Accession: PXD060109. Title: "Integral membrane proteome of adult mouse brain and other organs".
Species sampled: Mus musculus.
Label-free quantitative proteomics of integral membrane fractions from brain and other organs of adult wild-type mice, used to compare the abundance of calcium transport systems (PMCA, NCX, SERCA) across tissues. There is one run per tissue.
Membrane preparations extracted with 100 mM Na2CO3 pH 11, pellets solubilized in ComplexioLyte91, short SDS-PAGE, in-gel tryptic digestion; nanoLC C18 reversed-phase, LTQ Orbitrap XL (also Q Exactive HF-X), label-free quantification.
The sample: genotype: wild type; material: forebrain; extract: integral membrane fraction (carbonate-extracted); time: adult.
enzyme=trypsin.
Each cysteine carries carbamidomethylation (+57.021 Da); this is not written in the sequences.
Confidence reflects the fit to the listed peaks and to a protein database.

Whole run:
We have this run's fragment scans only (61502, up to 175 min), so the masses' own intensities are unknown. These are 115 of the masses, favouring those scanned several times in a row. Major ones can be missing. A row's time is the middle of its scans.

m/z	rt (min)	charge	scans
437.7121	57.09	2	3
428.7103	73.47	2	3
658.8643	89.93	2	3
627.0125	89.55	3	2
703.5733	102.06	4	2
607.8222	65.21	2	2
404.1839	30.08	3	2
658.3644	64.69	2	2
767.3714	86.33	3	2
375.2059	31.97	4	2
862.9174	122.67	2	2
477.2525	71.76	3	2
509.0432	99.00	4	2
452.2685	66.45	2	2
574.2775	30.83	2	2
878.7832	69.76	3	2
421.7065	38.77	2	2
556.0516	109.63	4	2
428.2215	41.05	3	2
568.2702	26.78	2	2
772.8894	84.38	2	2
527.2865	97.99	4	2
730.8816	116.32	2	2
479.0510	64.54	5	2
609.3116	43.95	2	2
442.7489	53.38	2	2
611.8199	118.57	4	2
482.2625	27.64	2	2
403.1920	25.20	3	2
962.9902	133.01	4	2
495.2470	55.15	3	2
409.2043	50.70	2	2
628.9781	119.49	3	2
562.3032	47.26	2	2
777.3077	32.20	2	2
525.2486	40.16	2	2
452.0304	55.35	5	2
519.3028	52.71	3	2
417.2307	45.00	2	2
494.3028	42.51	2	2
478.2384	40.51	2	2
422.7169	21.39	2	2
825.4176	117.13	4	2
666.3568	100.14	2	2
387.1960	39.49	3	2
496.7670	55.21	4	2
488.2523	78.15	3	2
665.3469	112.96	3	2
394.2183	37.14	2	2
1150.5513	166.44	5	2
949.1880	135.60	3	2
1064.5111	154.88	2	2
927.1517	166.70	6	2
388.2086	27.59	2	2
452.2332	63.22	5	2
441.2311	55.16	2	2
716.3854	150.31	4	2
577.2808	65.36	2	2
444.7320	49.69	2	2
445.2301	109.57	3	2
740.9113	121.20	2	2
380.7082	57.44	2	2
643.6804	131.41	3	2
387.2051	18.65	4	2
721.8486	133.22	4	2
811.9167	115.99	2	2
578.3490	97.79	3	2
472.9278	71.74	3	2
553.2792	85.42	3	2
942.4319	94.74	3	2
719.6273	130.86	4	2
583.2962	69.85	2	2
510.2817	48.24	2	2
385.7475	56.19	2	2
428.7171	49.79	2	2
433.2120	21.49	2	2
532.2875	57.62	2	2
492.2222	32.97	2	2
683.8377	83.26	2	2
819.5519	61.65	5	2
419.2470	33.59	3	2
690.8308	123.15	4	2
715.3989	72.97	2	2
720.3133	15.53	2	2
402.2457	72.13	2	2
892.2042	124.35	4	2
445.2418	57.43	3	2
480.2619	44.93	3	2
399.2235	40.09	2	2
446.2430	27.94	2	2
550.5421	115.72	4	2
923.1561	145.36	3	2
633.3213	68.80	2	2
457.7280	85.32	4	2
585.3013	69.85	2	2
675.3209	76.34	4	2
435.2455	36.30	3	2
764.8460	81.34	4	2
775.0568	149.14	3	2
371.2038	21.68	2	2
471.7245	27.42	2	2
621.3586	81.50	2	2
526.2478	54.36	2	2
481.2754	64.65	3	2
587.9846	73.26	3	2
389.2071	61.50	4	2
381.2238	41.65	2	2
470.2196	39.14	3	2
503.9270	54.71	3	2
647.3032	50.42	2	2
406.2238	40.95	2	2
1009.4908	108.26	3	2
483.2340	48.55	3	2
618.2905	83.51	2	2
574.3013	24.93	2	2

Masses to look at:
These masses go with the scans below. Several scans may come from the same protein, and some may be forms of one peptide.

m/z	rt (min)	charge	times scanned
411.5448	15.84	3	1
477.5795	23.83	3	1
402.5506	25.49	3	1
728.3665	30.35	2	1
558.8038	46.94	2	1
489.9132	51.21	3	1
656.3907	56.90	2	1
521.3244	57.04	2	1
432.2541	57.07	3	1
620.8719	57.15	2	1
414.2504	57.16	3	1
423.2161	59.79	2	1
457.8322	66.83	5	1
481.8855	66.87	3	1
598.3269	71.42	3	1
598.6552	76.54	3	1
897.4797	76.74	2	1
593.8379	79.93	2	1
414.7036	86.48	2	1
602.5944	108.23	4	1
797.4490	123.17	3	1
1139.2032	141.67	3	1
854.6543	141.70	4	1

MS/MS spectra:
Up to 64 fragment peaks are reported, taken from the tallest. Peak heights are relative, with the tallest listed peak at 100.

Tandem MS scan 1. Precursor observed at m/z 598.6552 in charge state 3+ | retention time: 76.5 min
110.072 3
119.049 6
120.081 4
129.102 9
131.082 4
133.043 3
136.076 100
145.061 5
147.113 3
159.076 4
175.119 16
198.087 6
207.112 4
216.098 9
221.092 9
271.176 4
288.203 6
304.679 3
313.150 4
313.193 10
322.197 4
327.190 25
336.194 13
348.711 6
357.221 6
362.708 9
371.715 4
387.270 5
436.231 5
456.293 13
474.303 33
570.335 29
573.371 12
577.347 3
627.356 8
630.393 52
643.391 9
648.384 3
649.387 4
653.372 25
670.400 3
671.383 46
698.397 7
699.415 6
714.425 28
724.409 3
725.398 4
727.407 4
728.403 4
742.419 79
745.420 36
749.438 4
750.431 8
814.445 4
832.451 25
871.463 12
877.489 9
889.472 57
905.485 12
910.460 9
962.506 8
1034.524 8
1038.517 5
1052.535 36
Ions assigned: 175.119 y1+ | 288.203 y2+ | 387.270 y3+ | 474.303 y4+ | 573.371 y5+ | 630.393 y6+ | 745.420 y7+ | 832.451 y8+ | 889.472 y9+ | 1052.535 y10+ | 357.221 b3+ | 456.293 b4+ | 570.335 b5+ | 671.383 b6+ | 336.194 b6++ | 742.419 b7+ | 371.715 b7++ | 905.485 b8+ | 962.506 b9+ | 271.176 y2-NH3+ | 727.407 y7-H2O+ | 814.445 y8-H2O+ | 871.463 y9-H2O+ | 436.231 y9-H2O++ | 1034.524 y10-H2O+ | 120.081 b2-NH3++ | 653.372 b6-H2O+ | 327.190 b6-H2O++ | 724.409 b7-H2O+ | 725.398 b7-NH3+ | 362.708 b7-H2O++ | 643.391 a6+ | 714.425 a7+ | 877.489 a8+ | 145.061 internal GS | 198.087 internal NT-H2O | 216.098 internal NT | 221.092 internal YG | 136.076 imm(Y)
Rank 1: RVTVNTAYGSN(+0.98)GVSVLR
Confidence: confident

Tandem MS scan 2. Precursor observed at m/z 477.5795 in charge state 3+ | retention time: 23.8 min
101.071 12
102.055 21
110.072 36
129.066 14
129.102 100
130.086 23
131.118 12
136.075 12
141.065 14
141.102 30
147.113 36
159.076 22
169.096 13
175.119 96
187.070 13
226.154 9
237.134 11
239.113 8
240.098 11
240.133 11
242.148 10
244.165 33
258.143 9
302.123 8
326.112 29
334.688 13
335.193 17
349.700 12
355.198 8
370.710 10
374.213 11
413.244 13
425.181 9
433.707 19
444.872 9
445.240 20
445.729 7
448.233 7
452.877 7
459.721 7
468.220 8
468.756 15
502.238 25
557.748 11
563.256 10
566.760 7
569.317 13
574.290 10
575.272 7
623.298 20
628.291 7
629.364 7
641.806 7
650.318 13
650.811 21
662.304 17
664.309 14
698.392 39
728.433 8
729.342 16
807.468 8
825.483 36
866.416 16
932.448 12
Ions assigned: 175.119 y1+ | 374.213 y3+ | 574.290 y5+ | 932.448 y8+ | 242.148 b2+ | 650.318 y11-H2O++ | 650.811 y11-NH3++ | 101.071 imm(Q) | 102.055 imm(E)
Rank 1: LQEKTEQEAAQR
Confidence: fairly confident

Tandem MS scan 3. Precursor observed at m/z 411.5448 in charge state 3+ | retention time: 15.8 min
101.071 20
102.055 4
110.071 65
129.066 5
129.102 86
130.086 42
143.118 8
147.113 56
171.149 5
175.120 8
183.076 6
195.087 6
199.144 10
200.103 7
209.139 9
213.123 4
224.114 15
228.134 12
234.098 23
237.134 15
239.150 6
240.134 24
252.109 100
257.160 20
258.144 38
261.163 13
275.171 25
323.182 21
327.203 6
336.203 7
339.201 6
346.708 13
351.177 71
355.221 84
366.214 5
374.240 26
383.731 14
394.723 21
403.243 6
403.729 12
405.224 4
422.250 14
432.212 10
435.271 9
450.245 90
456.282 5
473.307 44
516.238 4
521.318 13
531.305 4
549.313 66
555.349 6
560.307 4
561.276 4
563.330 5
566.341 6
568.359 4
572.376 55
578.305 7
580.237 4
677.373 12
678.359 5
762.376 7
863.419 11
Ions assigned: 175.120 y1+ | 560.307 y4+ | 762.376 y6+ | 863.419 y7+ | 432.212 y7++ | 200.103 b2+ | 183.076 b2-NH3+ | 101.071 imm(Q) | 102.055 imm(E)
Rank 1: AQAVTSDQEKR
Confidence: leaning
Another precursor seems to contribute: GGHVVVQK, charge 2, m/z 412.24; its peaks: 147.113 y1+ | 252.109 b3+ | 275.171 y2+ | 351.177 b4+ | 374.240 y3+ | 450.245 b5+ | 473.307 y4+ | 549.313 b6+ | 572.376 y5+ | 677.373 b7+

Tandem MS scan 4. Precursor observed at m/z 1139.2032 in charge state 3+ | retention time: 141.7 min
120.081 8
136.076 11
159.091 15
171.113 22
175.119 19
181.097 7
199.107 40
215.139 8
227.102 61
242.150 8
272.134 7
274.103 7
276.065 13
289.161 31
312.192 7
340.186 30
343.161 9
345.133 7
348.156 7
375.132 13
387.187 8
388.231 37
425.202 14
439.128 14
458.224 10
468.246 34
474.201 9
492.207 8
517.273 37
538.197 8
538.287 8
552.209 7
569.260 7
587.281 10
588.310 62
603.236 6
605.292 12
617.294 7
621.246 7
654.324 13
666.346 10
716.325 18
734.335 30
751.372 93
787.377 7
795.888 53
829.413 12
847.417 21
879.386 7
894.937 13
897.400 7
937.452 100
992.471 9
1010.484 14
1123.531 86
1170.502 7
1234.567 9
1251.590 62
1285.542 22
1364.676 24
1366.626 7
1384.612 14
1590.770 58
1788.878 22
Ions assigned: 175.119 y1+ | 289.161 y2+ | 388.231 y3+ | 517.273 y4+ | 588.310 y5+ | 751.372 y6+ | 937.452 y7+ | 1123.531 y8+ | 1251.590 y9+ | 1364.676 y10+ | 1590.770 y12+ | 795.888 y12++ | 1788.878 y14+ | 894.937 y14++ | 215.139 b2+ | 387.187 b4+ | 458.224 b5+ | 605.292 b6+ | 734.335 b7+ | 847.417 b8+ | 1010.484 b9+ | 1285.542 b11+ | 1384.612 b12+ | 272.134 y2-NH3+ | 1234.567 y9-NH3+ | 617.294 y9-H2O++ | 787.377 y12-NH3++ | 587.281 b6-H2O+ | 716.325 b7-H2O+ | 829.413 b8-H2O+ | 992.471 b9-H2O+ | 171.113 internal PT-CO | 181.097 internal PT-H2O | 199.107 internal PT | 227.102 internal PE | 242.150 internal IQ | 274.103 internal TGD | 276.065 internal CD | 340.186 internal PEI | 343.161 internal EVN | 348.156 internal AFE | 375.132 internal CDV | 425.202 internal PTPE | 439.128 internal YCD | 468.246 internal PEIQ | 474.201 internal CDVV | 538.197 internal YCDV | 538.287 internal PTPEI | 552.209 internal LYCD | 654.324 internal PEIQW | 666.346 internal PTPEIQ | 120.081 imm(F) | 136.076 imm(Y) | 159.091 imm(W)
Rank 1: LTGDAFELYCDVVGSPTPEIQWWYAEVNR
Confidence: confident

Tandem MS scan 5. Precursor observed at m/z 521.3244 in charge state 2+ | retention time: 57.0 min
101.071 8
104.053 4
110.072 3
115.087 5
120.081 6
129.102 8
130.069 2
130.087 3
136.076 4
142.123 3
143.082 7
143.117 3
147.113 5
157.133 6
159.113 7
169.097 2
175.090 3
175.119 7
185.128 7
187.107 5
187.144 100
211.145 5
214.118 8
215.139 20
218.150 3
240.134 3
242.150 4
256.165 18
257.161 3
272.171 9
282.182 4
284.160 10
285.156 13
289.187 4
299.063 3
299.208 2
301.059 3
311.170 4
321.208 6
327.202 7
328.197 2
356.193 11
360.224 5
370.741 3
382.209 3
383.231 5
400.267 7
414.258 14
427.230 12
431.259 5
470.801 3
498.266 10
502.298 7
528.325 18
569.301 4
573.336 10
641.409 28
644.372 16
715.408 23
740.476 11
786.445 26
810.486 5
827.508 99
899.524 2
Ions assigned: 175.119 y1+ | 272.171 y2+ | 400.267 y3+ | 528.325 y4+ | 641.409 y5+ | 321.208 y5++ | 740.476 y6+ | 370.741 y6++ | 827.508 y7+ | 414.258 y7++ | 470.801 y8++ | 215.139 b2+ | 810.486 y7-NH3+ | 284.160 b3-H2O+ | 383.231 b4-H2O+ | 187.144 a2+ | 159.113 internal SV-CO | 169.097 internal SV-H2O | 187.107 internal SV | 242.150 internal LQ | 257.161 internal QK | 101.071 imm(Q)
Rank 1: TISVLQKPR
Confidence: confident

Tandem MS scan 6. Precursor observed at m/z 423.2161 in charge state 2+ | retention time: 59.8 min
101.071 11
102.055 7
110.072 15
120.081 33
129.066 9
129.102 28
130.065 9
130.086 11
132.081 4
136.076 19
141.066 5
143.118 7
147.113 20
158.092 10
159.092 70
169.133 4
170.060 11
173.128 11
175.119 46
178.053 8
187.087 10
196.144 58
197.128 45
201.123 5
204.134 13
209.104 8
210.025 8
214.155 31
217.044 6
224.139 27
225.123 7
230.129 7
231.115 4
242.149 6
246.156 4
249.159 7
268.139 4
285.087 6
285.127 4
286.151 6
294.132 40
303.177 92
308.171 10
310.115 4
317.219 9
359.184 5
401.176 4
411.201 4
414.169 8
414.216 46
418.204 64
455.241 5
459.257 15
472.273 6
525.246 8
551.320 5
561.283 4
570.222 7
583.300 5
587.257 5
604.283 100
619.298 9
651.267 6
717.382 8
Ions assigned: 175.119 y1+ | 246.156 y2+ | 303.177 y3+ | 418.204 y4+ | 604.283 y5+ | 359.184 y6++ | 242.149 b2+ | 158.092 y1-NH3+ | 286.151 y3-NH3+ | 401.176 y4-NH3+ | 587.257 y5-NH3+ | 294.132 y5-NH3++ | 224.139 b2-H2O+ | 225.123 b2-NH3+ | 411.201 b3-NH3+ | 525.246 b4-H2O+ | 101.071 a1+ | 214.155 a2+ | 129.066 internal GA | 159.092 imm(W)
Rank 1: QLWDGAR
Confidence: confident
Another precursor seems to contribute: AHVFQIDPNTK, charge 3, m/z 423.89; its peaks: 147.113 y1+ | 209.104 b2+ | 308.171 b3+ | 455.241 b4+ | 459.257 y4+ | 583.300 b5+

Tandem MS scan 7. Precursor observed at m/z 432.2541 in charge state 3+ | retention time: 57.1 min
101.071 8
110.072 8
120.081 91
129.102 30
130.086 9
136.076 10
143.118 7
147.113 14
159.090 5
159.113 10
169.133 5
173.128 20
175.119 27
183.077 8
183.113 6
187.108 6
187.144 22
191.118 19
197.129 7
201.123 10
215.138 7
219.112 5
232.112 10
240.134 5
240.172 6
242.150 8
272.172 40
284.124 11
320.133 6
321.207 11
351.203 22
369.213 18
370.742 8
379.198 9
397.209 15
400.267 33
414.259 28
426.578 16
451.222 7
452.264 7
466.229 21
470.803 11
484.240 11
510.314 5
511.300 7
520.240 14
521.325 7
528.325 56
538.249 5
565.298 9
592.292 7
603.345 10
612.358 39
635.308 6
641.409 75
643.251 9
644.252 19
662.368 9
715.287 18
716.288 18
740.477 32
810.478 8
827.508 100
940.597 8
Relative to scan 5, the neutral mass is about 253.11 Da heavier. Shared peaks include scan 5's y4+, y5+, y5++, y6+, y6++, y7+, y7++ and y8++.
Ions assigned: 175.119 y1+ | 272.172 y2+ | 400.267 y3+ | 528.325 y4+ | 641.409 y5+ | 321.207 y5++ | 740.477 y6+ | 370.742 y6++ | 827.508 y7+ | 414.259 y7++ | 940.597 y8+ | 470.803 y8++ | 521.325 y9++ | 612.358 y11++ | 183.077 b2+ | 510.314 y4-H2O+ | 511.300 y4-NH3+ | 810.478 y7-NH3+ | 451.222 b5-NH3+ | 538.249 b6-NH3+ | 426.578 precursor-NH3+++ | 159.113 internal SV-CO | 173.128 internal IS-CO | 183.113 internal IS-H2O | 187.108 internal SV | 187.144 internal TI-CO | 197.129 internal TI-H2O | 201.123 internal IS | 215.138 internal TI | 242.150 internal LQ | 284.124 internal Q(-17.03)AT | 397.209 internal Q(-17.03)ATI | 101.071 imm(Q)
Rank 1: AQ(-17.03)ATISVLQKPR
Confidence: leaning

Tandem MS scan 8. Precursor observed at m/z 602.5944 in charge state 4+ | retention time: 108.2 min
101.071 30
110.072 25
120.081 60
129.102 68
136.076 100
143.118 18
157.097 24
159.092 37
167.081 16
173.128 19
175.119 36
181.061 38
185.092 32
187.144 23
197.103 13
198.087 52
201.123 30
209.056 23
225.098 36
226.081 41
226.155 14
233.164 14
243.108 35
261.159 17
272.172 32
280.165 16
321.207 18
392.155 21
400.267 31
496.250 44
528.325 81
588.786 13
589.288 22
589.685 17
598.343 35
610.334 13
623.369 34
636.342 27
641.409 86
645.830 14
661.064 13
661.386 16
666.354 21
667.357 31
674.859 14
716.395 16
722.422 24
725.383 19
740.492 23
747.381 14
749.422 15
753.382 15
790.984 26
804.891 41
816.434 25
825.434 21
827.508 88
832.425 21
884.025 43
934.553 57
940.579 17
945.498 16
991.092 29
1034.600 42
Relative to scan 5, this peptide measures about 1365.71 Da heavier. Recurring here: that scan's y1+, y2+, y3+, y4+, y5+, y5++ and y7+.
Ions assigned: 175.119 y1+ | 272.172 y2+ | 400.267 y3+ | 528.325 y4+ | 641.409 y5+ | 321.207 y5++ | 827.508 y7+ | 790.984 y14++ | 884.025 y15++ | 589.685 y15+++ | 934.553 y16++ | 623.369 y16+++ | 991.092 y17++ | 661.064 y17+++ | 1034.600 y18++ | 722.422 y19+++ | 243.108 b2+ | 225.098 b2-H2O+ | 226.081 b2-NH3+ | 674.859 b12-H2O++ | 725.383 b13-H2O++ | 825.434 b15-H2O++ | 101.071 a1+ | 598.343 precursor-NH3++++ | 157.097 internal PS-CO | 167.081 internal PS-H2O | 173.128 internal SI-CO | 185.092 internal PS | 201.123 internal SI | 226.155 internal KP | 159.092 imm(W)
Rank 1: QNPSITWIRAQATISVLQKPR
Confidence: confident

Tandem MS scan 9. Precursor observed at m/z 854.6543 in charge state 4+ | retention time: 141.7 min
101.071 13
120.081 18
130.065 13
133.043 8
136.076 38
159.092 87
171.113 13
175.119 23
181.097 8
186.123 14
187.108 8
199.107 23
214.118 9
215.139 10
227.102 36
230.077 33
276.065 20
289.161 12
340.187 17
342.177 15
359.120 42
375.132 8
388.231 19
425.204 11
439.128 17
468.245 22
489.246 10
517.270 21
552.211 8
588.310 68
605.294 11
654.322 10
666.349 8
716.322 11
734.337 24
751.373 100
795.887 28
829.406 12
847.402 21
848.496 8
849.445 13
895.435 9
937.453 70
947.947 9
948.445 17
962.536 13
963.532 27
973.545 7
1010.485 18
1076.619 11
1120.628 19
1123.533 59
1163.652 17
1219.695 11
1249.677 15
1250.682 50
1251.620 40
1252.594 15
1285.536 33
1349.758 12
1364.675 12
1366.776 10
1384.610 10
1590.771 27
The same neutral mass as scan 4, at another charge and at about the same time. Recurring here: that scan's y4+, y5+, y6+, y7+, y8+, y10+, y12+ and y12++.
Ions assigned: 175.119 y1+ | 289.161 y2+ | 388.231 y3+ | 517.270 y4+ | 588.310 y5+ | 751.373 y6+ | 937.453 y7+ | 1123.533 y8+ | 1364.675 y10+ | 1590.771 y12+ | 795.887 y12++ | 215.139 b2+ | 605.294 b6+ | 734.337 b7+ | 1010.485 b9+ | 1285.536 b11+ | 1384.610 b12+ | 716.322 b7-H2O+ | 829.406 b8-H2O+ | 171.113 internal PT-CO | 181.097 internal PT-H2O | 186.123 internal VN-CO | 199.107 internal PT | 214.118 internal VN | 227.102 internal PE | 276.065 internal CD | 340.187 internal PEI | 375.132 internal CDV | 425.204 internal PTPE | 439.128 internal YCD | 468.245 internal PEIQ | 552.211 internal LYCD | 654.322 internal PEIQW | 666.349 internal PTPEIQ | 101.071 imm(Q) | 120.081 imm(F) | 133.043 imm(C(cam)) | 136.076 imm(Y) | 159.092 imm(W)
Rank 1: LTGDAFELYCDVVGSPTPEIQWWYAEVNR
Confidence: confident

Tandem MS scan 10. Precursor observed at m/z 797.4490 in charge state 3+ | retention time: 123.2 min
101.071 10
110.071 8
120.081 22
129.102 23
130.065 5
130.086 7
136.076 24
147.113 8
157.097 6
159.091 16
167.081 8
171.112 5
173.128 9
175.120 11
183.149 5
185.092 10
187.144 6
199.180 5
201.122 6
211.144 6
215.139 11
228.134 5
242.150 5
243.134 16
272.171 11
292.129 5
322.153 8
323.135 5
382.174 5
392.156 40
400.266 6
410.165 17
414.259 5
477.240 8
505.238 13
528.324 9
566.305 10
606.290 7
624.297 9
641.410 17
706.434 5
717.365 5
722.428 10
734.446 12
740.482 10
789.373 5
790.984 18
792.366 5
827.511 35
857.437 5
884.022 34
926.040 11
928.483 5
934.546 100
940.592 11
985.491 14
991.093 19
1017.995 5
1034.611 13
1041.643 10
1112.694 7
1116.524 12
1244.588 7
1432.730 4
Against scan 8, this peptide measures about 17.02 Da lighter. Recurring here: scan 8's y5+, y7+, y14++, y15++, y16++, y17++, y18++ and y19+++.
Ions assigned: 175.120 y1+ | 272.171 y2+ | 400.266 y3+ | 528.324 y4+ | 641.410 y5+ | 740.482 y6+ | 827.511 y7+ | 414.259 y7++ | 940.592 y8+ | 1041.643 y9+ | 1112.694 y10+ | 734.446 y13++ | 790.984 y14++ | 884.022 y15++ | 934.546 y16++ | 991.093 y17++ | 1034.611 y18++ | 722.428 y19+++ | 323.135 b3+ | 410.165 b4+ | 624.297 b6+ | 926.040 y16-NH3++ | 392.156 b4-H2O+ | 505.238 b5-H2O+ | 606.290 b6-H2O+ | 792.366 b7-H2O+ | 1432.730 b13-H2O+ | 717.365 b13-NH3++ | 382.174 a4+ | 157.097 internal PS-CO | 167.081 internal PS-H2O | 173.128 internal SI-CO | 185.092 internal PS | 187.144 internal IT-CO | 201.122 internal SI | 215.139 internal IT | 242.150 internal LQ | 101.071 imm(Q) | 159.091 imm(W)
Rank 1: (-17.03)-QNPSITWIRAQATISVLQKPR
Confidence: confident

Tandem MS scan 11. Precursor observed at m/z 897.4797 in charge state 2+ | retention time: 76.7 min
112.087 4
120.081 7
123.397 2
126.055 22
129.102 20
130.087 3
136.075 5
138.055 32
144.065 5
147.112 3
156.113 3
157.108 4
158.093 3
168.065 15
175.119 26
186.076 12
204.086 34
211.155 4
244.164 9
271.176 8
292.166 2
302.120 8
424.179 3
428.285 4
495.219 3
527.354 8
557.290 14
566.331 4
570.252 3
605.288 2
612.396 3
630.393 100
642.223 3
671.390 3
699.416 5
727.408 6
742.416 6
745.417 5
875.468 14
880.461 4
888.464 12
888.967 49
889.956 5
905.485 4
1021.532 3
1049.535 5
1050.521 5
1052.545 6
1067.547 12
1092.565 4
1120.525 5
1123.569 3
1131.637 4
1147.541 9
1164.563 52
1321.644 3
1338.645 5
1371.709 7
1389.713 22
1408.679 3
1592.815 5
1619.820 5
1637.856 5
Same neutral mass as scan 1, in a different charge state and at about the same time. Recurring here: that scan's b6+, b7+, b8+, y1+, y6+, y7+ and y10+.
Ions assigned: 175.119 y1+ | 630.393 y6+ | 745.417 y7+ | 1052.545 y10+ | 1123.569 y11+ | 1338.645 y13+ | 1637.856 y16+ | 671.390 b6+ | 742.416 b7+ | 905.485 b8+ | 1049.535 b10+ | 1164.563 b11+ | 1619.820 b16+ | 157.108 y1-H2O+ | 158.093 y1-NH3+ | 271.176 y2-NH3+ | 727.408 y7-H2O+ | 1321.644 y13-NH3+ | 1147.541 b11-NH3+ | 888.464 precursor-H2O++ | 888.967 precursor-NH3++ | 112.087 imm(R-NH3) | 136.075 imm(Y)
Rank 1: RVTVNTAYGSN(+0.98)GVSVLR
Confidence: confident

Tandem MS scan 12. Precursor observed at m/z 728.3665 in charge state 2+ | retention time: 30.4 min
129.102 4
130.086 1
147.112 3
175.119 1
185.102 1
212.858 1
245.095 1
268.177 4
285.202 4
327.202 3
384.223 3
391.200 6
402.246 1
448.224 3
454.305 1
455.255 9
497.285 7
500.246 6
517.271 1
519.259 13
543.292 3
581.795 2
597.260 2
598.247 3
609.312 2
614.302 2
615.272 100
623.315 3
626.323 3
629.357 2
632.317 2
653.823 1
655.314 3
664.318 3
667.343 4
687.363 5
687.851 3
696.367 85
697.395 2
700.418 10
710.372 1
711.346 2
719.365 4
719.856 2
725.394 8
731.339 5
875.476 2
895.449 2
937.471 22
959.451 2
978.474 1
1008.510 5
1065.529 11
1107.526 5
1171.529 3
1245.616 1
Ions assigned: 147.112 y1+ | 391.200 y3+ | 448.224 y4+ | 519.259 y5+ | 731.339 y7+ | 959.451 y9+ | 1171.529 y11+ | 664.318 y12++ | 285.202 b2+ | 497.285 b4+ | 626.323 b5+ | 725.394 b6+ | 937.471 b8+ | 1008.510 b9+ | 1065.529 b10+ | 581.795 b11++ | 655.314 b12++ | 129.102 y1-H2O+ | 130.086 y1-NH3+ | 327.202 y3-CH4SO+ | 384.223 y4-CH4SO+ | 667.343 y7-CH4SO+ | 895.449 y9-CH4SO+ | 1107.526 y11-CH4SO+ | 632.317 y12-CH4SO++ | 268.177 b2-NH3+ | 1245.616 b12-CH4SO+ | 697.395 a6+ | 696.367 precursor-CH4SO++ | 719.365 precursor-H2O++ | 719.856 precursor-NH3++
Rank 1: KRPDEVPDAGPM(+15.99)K
Confidence: confident

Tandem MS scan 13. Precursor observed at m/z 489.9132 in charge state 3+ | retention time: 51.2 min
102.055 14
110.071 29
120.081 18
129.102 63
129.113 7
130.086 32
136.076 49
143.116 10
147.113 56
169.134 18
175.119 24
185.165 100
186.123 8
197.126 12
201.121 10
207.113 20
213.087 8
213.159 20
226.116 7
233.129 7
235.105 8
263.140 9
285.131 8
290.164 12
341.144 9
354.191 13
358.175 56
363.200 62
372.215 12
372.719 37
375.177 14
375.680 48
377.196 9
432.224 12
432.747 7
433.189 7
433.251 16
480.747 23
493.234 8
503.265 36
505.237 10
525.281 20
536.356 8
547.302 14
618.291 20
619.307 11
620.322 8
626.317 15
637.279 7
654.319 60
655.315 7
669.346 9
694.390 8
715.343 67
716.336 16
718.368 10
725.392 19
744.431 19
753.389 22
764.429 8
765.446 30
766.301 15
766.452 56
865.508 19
Ions assigned: 147.113 y1+ | 432.224 y4+ | 503.265 y5+ | 618.291 y6+ | 715.343 y7+ | 358.175 y7++ | 525.281 b4+ | 263.140 b4++ | 654.319 b5+ | 753.389 b6+ | 377.196 b6++ | 130.086 y1-NH3+ | 129.102 a1+ | 725.392 a6+ | 341.144 internal PDAG | 102.055 imm(E) | 129.113 imm(R)
Rank 1: K(+27.99)RPDEVPDAGPMK
Confidence: leaning
Not ruled out: (+27.99)-KRPDEVPDAGPMK - doubtful

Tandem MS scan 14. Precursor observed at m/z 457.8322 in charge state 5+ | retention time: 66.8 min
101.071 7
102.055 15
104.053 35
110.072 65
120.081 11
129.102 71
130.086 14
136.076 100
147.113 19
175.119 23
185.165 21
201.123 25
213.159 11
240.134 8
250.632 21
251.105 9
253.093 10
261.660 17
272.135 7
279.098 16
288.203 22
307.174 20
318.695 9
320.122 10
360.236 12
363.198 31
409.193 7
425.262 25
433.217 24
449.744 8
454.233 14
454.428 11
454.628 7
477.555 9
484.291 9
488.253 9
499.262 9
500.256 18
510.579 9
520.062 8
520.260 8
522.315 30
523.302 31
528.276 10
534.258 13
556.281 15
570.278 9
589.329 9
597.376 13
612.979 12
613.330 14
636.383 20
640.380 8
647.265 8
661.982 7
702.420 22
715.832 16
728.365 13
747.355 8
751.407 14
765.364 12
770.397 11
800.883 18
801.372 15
Ions assigned: 175.119 y1+ | 288.203 y2+ | 425.262 y3+ | 522.315 y4+ | 261.660 y4++ | 272.135 b2+ | 409.193 b3+ | 715.832 b11++ | 477.555 b11+++ | 765.364 b12++ | 510.579 b12+++ | 800.883 b13++ | 534.258 b13+++ | 454.233 precursor-H2O^5 | 454.428 precursor-NH3^5 | 520.260 internal HERP | 102.055 imm(E) | 110.072 imm(H) | 120.081 imm(F) | 136.076 imm(Y) | 454.628 precursor-NH3^5 13C
Rank 1: S(+27.99)RHEEHERPPFVAYPHLR
Confidence: tentative
Not ruled out: (+27.99)-SRHEEHERPPFVAYPHLR - doubtful

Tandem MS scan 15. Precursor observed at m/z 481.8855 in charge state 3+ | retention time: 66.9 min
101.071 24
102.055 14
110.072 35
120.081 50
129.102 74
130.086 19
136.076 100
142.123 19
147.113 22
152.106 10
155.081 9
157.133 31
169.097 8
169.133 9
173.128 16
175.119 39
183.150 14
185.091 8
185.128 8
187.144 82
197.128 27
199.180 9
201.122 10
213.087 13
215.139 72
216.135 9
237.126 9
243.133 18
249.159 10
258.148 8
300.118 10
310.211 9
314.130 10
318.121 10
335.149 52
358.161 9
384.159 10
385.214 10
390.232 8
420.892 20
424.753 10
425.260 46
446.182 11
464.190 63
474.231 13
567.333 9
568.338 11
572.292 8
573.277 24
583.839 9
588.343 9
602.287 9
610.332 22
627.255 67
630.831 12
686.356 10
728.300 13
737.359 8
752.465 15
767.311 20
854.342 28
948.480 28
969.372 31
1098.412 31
Ions assigned: 175.119 y1+ | 335.149 y2+ | 464.190 y3+ | 627.255 y4+ | 314.130 y4++ | 728.300 y5+ | 215.139 b2+ | 572.292 b5+ | 318.121 y2-NH3+ | 446.182 y3-H2O+ | 767.311 y6-H2O+ | 384.159 y6-H2O++ | 854.342 y7-H2O+ | 969.372 y8-H2O+ | 1098.412 y9-H2O+ | 197.128 b2-H2O+ | 310.211 b3-H2O+ | 187.144 a2+ | 243.133 internal LE | 358.161 internal LED | 102.055 imm(E) | 136.076 imm(Y)
Rank 1: LTLEDSGTYECR
Confidence: confident

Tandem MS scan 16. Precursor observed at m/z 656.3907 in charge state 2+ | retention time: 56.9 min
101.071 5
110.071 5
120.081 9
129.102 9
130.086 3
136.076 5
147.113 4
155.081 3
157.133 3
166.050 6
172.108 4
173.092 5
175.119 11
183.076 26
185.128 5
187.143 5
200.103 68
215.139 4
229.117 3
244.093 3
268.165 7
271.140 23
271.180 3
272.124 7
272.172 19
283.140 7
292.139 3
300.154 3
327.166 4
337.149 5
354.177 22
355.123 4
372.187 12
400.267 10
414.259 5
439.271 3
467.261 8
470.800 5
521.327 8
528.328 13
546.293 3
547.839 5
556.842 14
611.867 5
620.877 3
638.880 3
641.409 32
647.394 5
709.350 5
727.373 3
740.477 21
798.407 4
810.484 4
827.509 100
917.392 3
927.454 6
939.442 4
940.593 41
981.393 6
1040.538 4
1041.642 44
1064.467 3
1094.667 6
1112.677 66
Relative to scan 5, this peptide measures about 270.13 Da heavier. Recurring here: that scan's y2+, y3+, y4+, y5+, y6+, y7+, y7++ and y8++.
Ions assigned: 175.119 y1+ | 272.172 y2+ | 400.267 y3+ | 528.328 y4+ | 641.409 y5+ | 740.477 y6+ | 827.509 y7+ | 414.259 y7++ | 940.593 y8+ | 470.800 y8++ | 1041.642 y9+ | 521.327 y9++ | 1112.677 y10+ | 556.842 y10++ | 620.877 y11++ | 200.103 b2+ | 271.140 b3+ | 372.187 b4+ | 810.484 y7-NH3+ | 1094.667 y10-H2O+ | 547.839 y10-H2O++ | 611.867 y11-H2O++ | 183.076 b2-NH3+ | 354.177 b4-H2O+ | 467.261 b5-H2O+ | 172.108 a2+ | 155.081 internal AT-H2O | 173.092 internal AT | 187.143 internal TI-CO | 215.139 internal TI | 101.071 imm(Q)
Rank 1: AQATISVLQKPR
Confidence: confident

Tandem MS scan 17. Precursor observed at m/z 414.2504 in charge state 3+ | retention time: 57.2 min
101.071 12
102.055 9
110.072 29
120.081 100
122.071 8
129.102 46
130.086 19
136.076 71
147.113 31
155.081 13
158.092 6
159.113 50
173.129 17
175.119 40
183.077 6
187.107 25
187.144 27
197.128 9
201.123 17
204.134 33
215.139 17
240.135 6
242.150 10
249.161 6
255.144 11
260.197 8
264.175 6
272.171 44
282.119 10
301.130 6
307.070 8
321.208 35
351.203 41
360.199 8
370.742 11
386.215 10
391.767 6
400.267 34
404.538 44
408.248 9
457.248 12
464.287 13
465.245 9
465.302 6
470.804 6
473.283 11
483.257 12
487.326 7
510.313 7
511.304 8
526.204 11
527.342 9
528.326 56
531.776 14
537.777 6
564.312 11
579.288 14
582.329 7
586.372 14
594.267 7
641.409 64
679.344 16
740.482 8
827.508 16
Compared with scan 16, this peptide measures about 71.04 Da lighter. The peaks in common include scan 16's y1+, y2+, y3+, y4+, y5+, y6+, y7+ and y8++.
Ions assigned: 175.119 y1+ | 272.171 y2+ | 400.267 y3+ | 528.326 y4+ | 641.409 y5+ | 321.208 y5++ | 740.482 y6+ | 370.742 y6++ | 827.508 y7+ | 470.804 y8++ | 158.092 y1-NH3+ | 255.144 y2-NH3+ | 510.313 y4-H2O+ | 183.077 b2-NH3+ | 483.257 b5-H2O+ | 582.329 b6-H2O+ | 101.071 a1+ | 408.248 precursor-H2O+++
Rank 1: QATISVLQKPR
Confidence: confident

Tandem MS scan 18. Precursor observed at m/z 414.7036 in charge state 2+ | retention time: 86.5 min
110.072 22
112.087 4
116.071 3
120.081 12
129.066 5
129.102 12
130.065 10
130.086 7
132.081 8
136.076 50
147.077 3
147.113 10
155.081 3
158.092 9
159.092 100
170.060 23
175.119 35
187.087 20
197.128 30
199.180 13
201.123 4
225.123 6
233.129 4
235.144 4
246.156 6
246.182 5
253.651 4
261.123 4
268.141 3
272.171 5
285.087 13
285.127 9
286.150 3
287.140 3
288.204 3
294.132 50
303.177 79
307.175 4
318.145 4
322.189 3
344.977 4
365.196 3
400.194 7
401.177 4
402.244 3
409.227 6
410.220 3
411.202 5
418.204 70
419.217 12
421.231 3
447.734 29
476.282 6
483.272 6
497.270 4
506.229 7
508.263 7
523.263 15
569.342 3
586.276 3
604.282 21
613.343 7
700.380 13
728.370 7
Against scan 6, this peptide measures about 17.02 Da lighter. Shared peaks include scan 6's y1+, y2+, y3+, y4+ and y5+. Moved by the same mass: that scan's b2+ to 225.123.
Ions assigned: 175.119 y1+ | 246.156 y2+ | 303.177 y3+ | 418.204 y4+ | 604.282 y5+ | 225.123 b2+ | 411.202 b3+ | 158.092 y1-NH3+ | 286.150 y3-NH3+ | 400.194 y4-H2O+ | 401.177 y4-NH3+ | 586.276 y5-H2O+ | 294.132 y5-NH3++ | 197.128 a2+ | 129.066 internal GA | 112.087 imm(R-NH3) | 159.092 imm(W)
Rank 1: (-17.03)-QLWDGAR
Confidence: confident

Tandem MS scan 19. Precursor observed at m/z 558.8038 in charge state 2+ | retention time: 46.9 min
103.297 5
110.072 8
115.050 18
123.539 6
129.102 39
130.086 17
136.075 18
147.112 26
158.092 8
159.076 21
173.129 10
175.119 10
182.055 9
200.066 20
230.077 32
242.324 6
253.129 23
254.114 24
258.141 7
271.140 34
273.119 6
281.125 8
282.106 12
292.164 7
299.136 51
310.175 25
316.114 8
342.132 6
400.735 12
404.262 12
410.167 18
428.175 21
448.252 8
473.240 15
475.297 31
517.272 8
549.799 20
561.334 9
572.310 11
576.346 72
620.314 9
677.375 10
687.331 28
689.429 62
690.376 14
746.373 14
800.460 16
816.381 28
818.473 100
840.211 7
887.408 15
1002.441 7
Ions assigned: 147.112 y1+ | 404.262 y3+ | 475.297 y4+ | 576.346 y5+ | 689.429 y6+ | 818.473 y7+ | 200.066 b2+ | 299.136 b3+ | 428.175 b4+ | 129.102 y1-H2O+ | 130.086 y1-NH3+ | 800.460 y7-H2O+ | 400.735 y7-H2O++ | 182.055 b2-H2O+ | 281.125 b3-H2O+ | 282.106 b3-NH3+ | 410.167 b4-H2O+ | 115.050 a1+ | 271.140 a3+ | 549.799 precursor-H2O++
Rank 1: (+27.99)-NGVELTATRK
Confidence: leaning

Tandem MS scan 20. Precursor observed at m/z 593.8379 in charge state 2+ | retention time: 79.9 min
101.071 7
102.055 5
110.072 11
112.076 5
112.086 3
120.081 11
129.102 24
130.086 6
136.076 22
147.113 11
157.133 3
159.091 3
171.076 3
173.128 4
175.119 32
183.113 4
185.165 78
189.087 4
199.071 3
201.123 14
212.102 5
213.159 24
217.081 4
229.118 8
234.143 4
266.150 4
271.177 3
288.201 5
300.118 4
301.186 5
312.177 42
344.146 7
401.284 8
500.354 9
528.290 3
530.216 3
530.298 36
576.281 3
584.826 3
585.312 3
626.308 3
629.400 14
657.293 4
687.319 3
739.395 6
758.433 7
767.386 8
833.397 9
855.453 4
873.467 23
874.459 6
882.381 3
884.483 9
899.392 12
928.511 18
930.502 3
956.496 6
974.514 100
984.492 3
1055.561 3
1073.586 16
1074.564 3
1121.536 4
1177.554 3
Ions assigned: 175.119 y1+ | 288.201 y2+ | 401.284 y3+ | 500.354 y4+ | 629.400 y5+ | 758.433 y6+ | 873.467 y7+ | 974.514 y8+ | 1073.586 y9+ | 213.159 b2+ | 687.319 b6+ | 271.177 y2-NH3+ | 855.453 y7-H2O+ | 956.496 y8-H2O+ | 528.290 y9-H2O++ | 185.165 a2+ | 584.826 precursor-H2O++ | 173.128 internal VT-CO | 183.113 internal VT-H2O | 189.087 internal TS(+27.99)-CO | 199.071 internal TS(+27.99)-H2O | 201.123 internal VT | 217.081 internal TS(+27.99) | 229.118 internal EV | 102.055 imm(E) | 112.086 imm(R-NH3)
Rank 1: IVTS(+27.99)EEVIIR
Confidence: fairly confident

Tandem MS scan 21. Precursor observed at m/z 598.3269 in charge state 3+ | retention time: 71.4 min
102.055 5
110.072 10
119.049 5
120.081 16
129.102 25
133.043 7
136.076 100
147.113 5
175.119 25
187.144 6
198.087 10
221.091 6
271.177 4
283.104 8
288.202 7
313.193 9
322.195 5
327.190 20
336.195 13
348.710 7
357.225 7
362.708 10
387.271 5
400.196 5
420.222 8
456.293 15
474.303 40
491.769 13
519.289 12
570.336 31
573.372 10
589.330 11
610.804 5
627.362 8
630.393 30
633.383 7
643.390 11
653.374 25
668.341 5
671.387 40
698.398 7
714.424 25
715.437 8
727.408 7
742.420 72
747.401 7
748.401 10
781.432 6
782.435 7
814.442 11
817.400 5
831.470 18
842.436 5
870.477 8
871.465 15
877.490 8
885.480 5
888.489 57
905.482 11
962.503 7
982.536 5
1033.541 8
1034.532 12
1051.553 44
Compared with scan 1, this peptide measures about 0.98 Da lighter. Recurring here: that scan's b8+, b9+, y1+, y2+, y3+, y4+, y5+ and y6+. Moved by the same mass: that scan's y8+ to 831.470, y9+ to 888.489, y10+ to 1051.553.
Ions assigned: 175.119 y1+ | 288.202 y2+ | 387.271 y3+ | 474.303 y4+ | 573.372 y5+ | 630.393 y6+ | 831.470 y8+ | 888.489 y9+ | 1051.553 y10+ | 357.225 b3+ | 456.293 b4+ | 570.336 b5+ | 671.387 b6+ | 336.195 b6++ | 742.420 b7+ | 905.482 b8+ | 962.503 b9+ | 610.804 b12++ | 271.177 y2-NH3+ | 727.408 y7-NH3+ | 814.442 y8-NH3+ | 870.477 y9-H2O+ | 871.465 y9-NH3+ | 1033.541 y10-H2O+ | 1034.532 y10-NH3+ | 120.081 b2-NH3++ | 653.374 b6-H2O+ | 327.190 b6-H2O++ | 362.708 b7-H2O++ | 643.390 a6+ | 714.424 a7+ | 877.490 a8+ | 221.091 internal YG | 136.076 imm(Y)
Rank 1: RVTVNTAYGSNGVSVLR
Confidence: confident

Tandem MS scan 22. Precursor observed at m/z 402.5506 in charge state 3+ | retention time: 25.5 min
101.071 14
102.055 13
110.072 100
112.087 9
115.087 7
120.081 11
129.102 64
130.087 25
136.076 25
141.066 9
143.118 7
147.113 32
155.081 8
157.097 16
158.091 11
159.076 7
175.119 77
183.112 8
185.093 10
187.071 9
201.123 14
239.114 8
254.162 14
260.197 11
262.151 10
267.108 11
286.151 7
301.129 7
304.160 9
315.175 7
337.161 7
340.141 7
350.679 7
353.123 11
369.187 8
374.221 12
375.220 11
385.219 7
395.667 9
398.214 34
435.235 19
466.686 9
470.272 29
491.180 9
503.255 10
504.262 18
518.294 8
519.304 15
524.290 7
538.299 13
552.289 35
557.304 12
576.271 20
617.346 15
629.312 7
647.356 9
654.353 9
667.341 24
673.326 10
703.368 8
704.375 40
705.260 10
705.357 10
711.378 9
Ions assigned: 175.119 y1+ | 470.272 y4+ | 557.304 y5+ | 654.353 y6+ | 711.378 y7+ | 398.214 b4+ | 552.289 b6+ | 158.091 y1-NH3+ | 254.162 y2-H2O+ | 524.290 a6+ | 112.087 imm(R-NH3)
Rank 1: RSPGPGPSPTPR
Confidence: confident

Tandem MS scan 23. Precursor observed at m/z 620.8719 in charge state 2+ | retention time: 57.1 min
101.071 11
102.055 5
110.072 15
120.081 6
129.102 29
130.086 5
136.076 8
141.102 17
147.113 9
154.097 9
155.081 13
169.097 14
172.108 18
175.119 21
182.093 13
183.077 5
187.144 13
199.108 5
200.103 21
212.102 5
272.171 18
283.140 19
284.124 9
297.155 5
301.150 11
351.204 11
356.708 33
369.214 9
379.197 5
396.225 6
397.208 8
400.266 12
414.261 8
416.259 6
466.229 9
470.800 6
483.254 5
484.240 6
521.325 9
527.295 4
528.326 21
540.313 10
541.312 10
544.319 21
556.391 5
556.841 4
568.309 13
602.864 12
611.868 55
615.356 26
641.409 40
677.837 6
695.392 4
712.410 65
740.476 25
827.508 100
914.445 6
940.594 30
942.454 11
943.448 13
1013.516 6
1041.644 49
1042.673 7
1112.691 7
The same neutral mass as scan 17, at another charge and at about the same time. Recurring here: scan 17's y1+, y2+, y3+, y4+, y5+, y6+, y7+ and y8++.
Ions assigned: 175.119 y1+ | 272.171 y2+ | 400.266 y3+ | 528.326 y4+ | 641.409 y5+ | 740.476 y6+ | 827.508 y7+ | 414.261 y7++ | 940.594 y8+ | 470.800 y8++ | 1041.644 y9+ | 521.325 y9++ | 556.841 y10++ | 200.103 b2+ | 301.150 b3+ | 182.093 b2-H2O+ | 183.077 b2-NH3+ | 283.140 b3-H2O+ | 284.124 b3-NH3+ | 396.225 b4-H2O+ | 397.208 b4-NH3+ | 483.254 b5-H2O+ | 484.240 b5-NH3+ | 101.071 a1+ | 172.108 a2+ | 611.868 precursor-H2O++
Rank 1: QATISVLQKPR
Confidence: confident

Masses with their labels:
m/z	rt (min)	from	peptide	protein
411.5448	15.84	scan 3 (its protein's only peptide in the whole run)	AQAVTSDQEKR (uncertain)	Ric3, if the peptide is right (rests on one peptide)
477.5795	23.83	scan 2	LQEKTEQEAAQR	Camsap3
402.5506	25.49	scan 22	RSPGPGPSPTPR	Camsap3
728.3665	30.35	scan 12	KRPDEVPDAGPM(+15.99)K	a variant or close relative of Nptn
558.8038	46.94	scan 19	(+27.99)-NGVELTATRK (uncertain)	Nptn, if the peptide is right
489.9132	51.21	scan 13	K(+27.99)RPDEVPDAGPMK (site uncertain)	a variant or close relative of Nptn
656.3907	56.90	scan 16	AQATISVLQKPR	Nptn
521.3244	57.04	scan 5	TISVLQKPR	Nptn
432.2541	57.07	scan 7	AQ(-17.03)ATISVLQKPR (uncertain)	Nptn, if the peptide is right
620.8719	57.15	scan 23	QATISVLQKPR	Nptn
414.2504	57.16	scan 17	QATISVLQKPR	Nptn
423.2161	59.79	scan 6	QLWDGAR	Nptn (or a close relative)
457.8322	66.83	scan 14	S(+27.99)RHEEHERPPFVAYPHLR (uncertain)	Cox6a1, if the peptide is right
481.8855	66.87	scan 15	LTLEDSGTYECR	Nptn
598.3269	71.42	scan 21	RVTVNTAYGSNGVSVLR	Nptn
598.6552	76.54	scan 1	RVTVNTAYGSN(+0.98)GVSVLR	Nptn
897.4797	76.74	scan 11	RVTVNTAYGSN(+0.98)GVSVLR	Nptn
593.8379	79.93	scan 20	IVTS(+27.99)EEVIIR	Nptn
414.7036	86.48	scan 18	(-17.03)-QLWDGAR	Nptn (or a close relative)
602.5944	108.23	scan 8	QNPSITWIRAQATISVLQKPR	Nptn
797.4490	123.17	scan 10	(-17.03)-QNPSITWIRAQATISVLQKPR	Nptn
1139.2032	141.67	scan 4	LTGDAFELYCDVVGSPTPEIQWWYAEVNR	Nptn
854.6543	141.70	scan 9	LTGDAFELYCDVVGSPTPEIQWWYAEVNR	Nptn

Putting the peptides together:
- Scans 1, 4, 5, 6, 8, 9, 10, 11, 12, 13, 15, 16, 17, 18, 20, 21 and 23: 10 peptides of Neuroplastin (Nptn, P97300) or of its close relatives. Scans 7 and 19 may belong here too.
- Scans 2 and 22: 2 peptides of Calmodulin-regulated spectrin-associated protein 3 (Camsap3, Q80VC9). These scans cover residues 180-191 and 766-777 of its 1252 residues.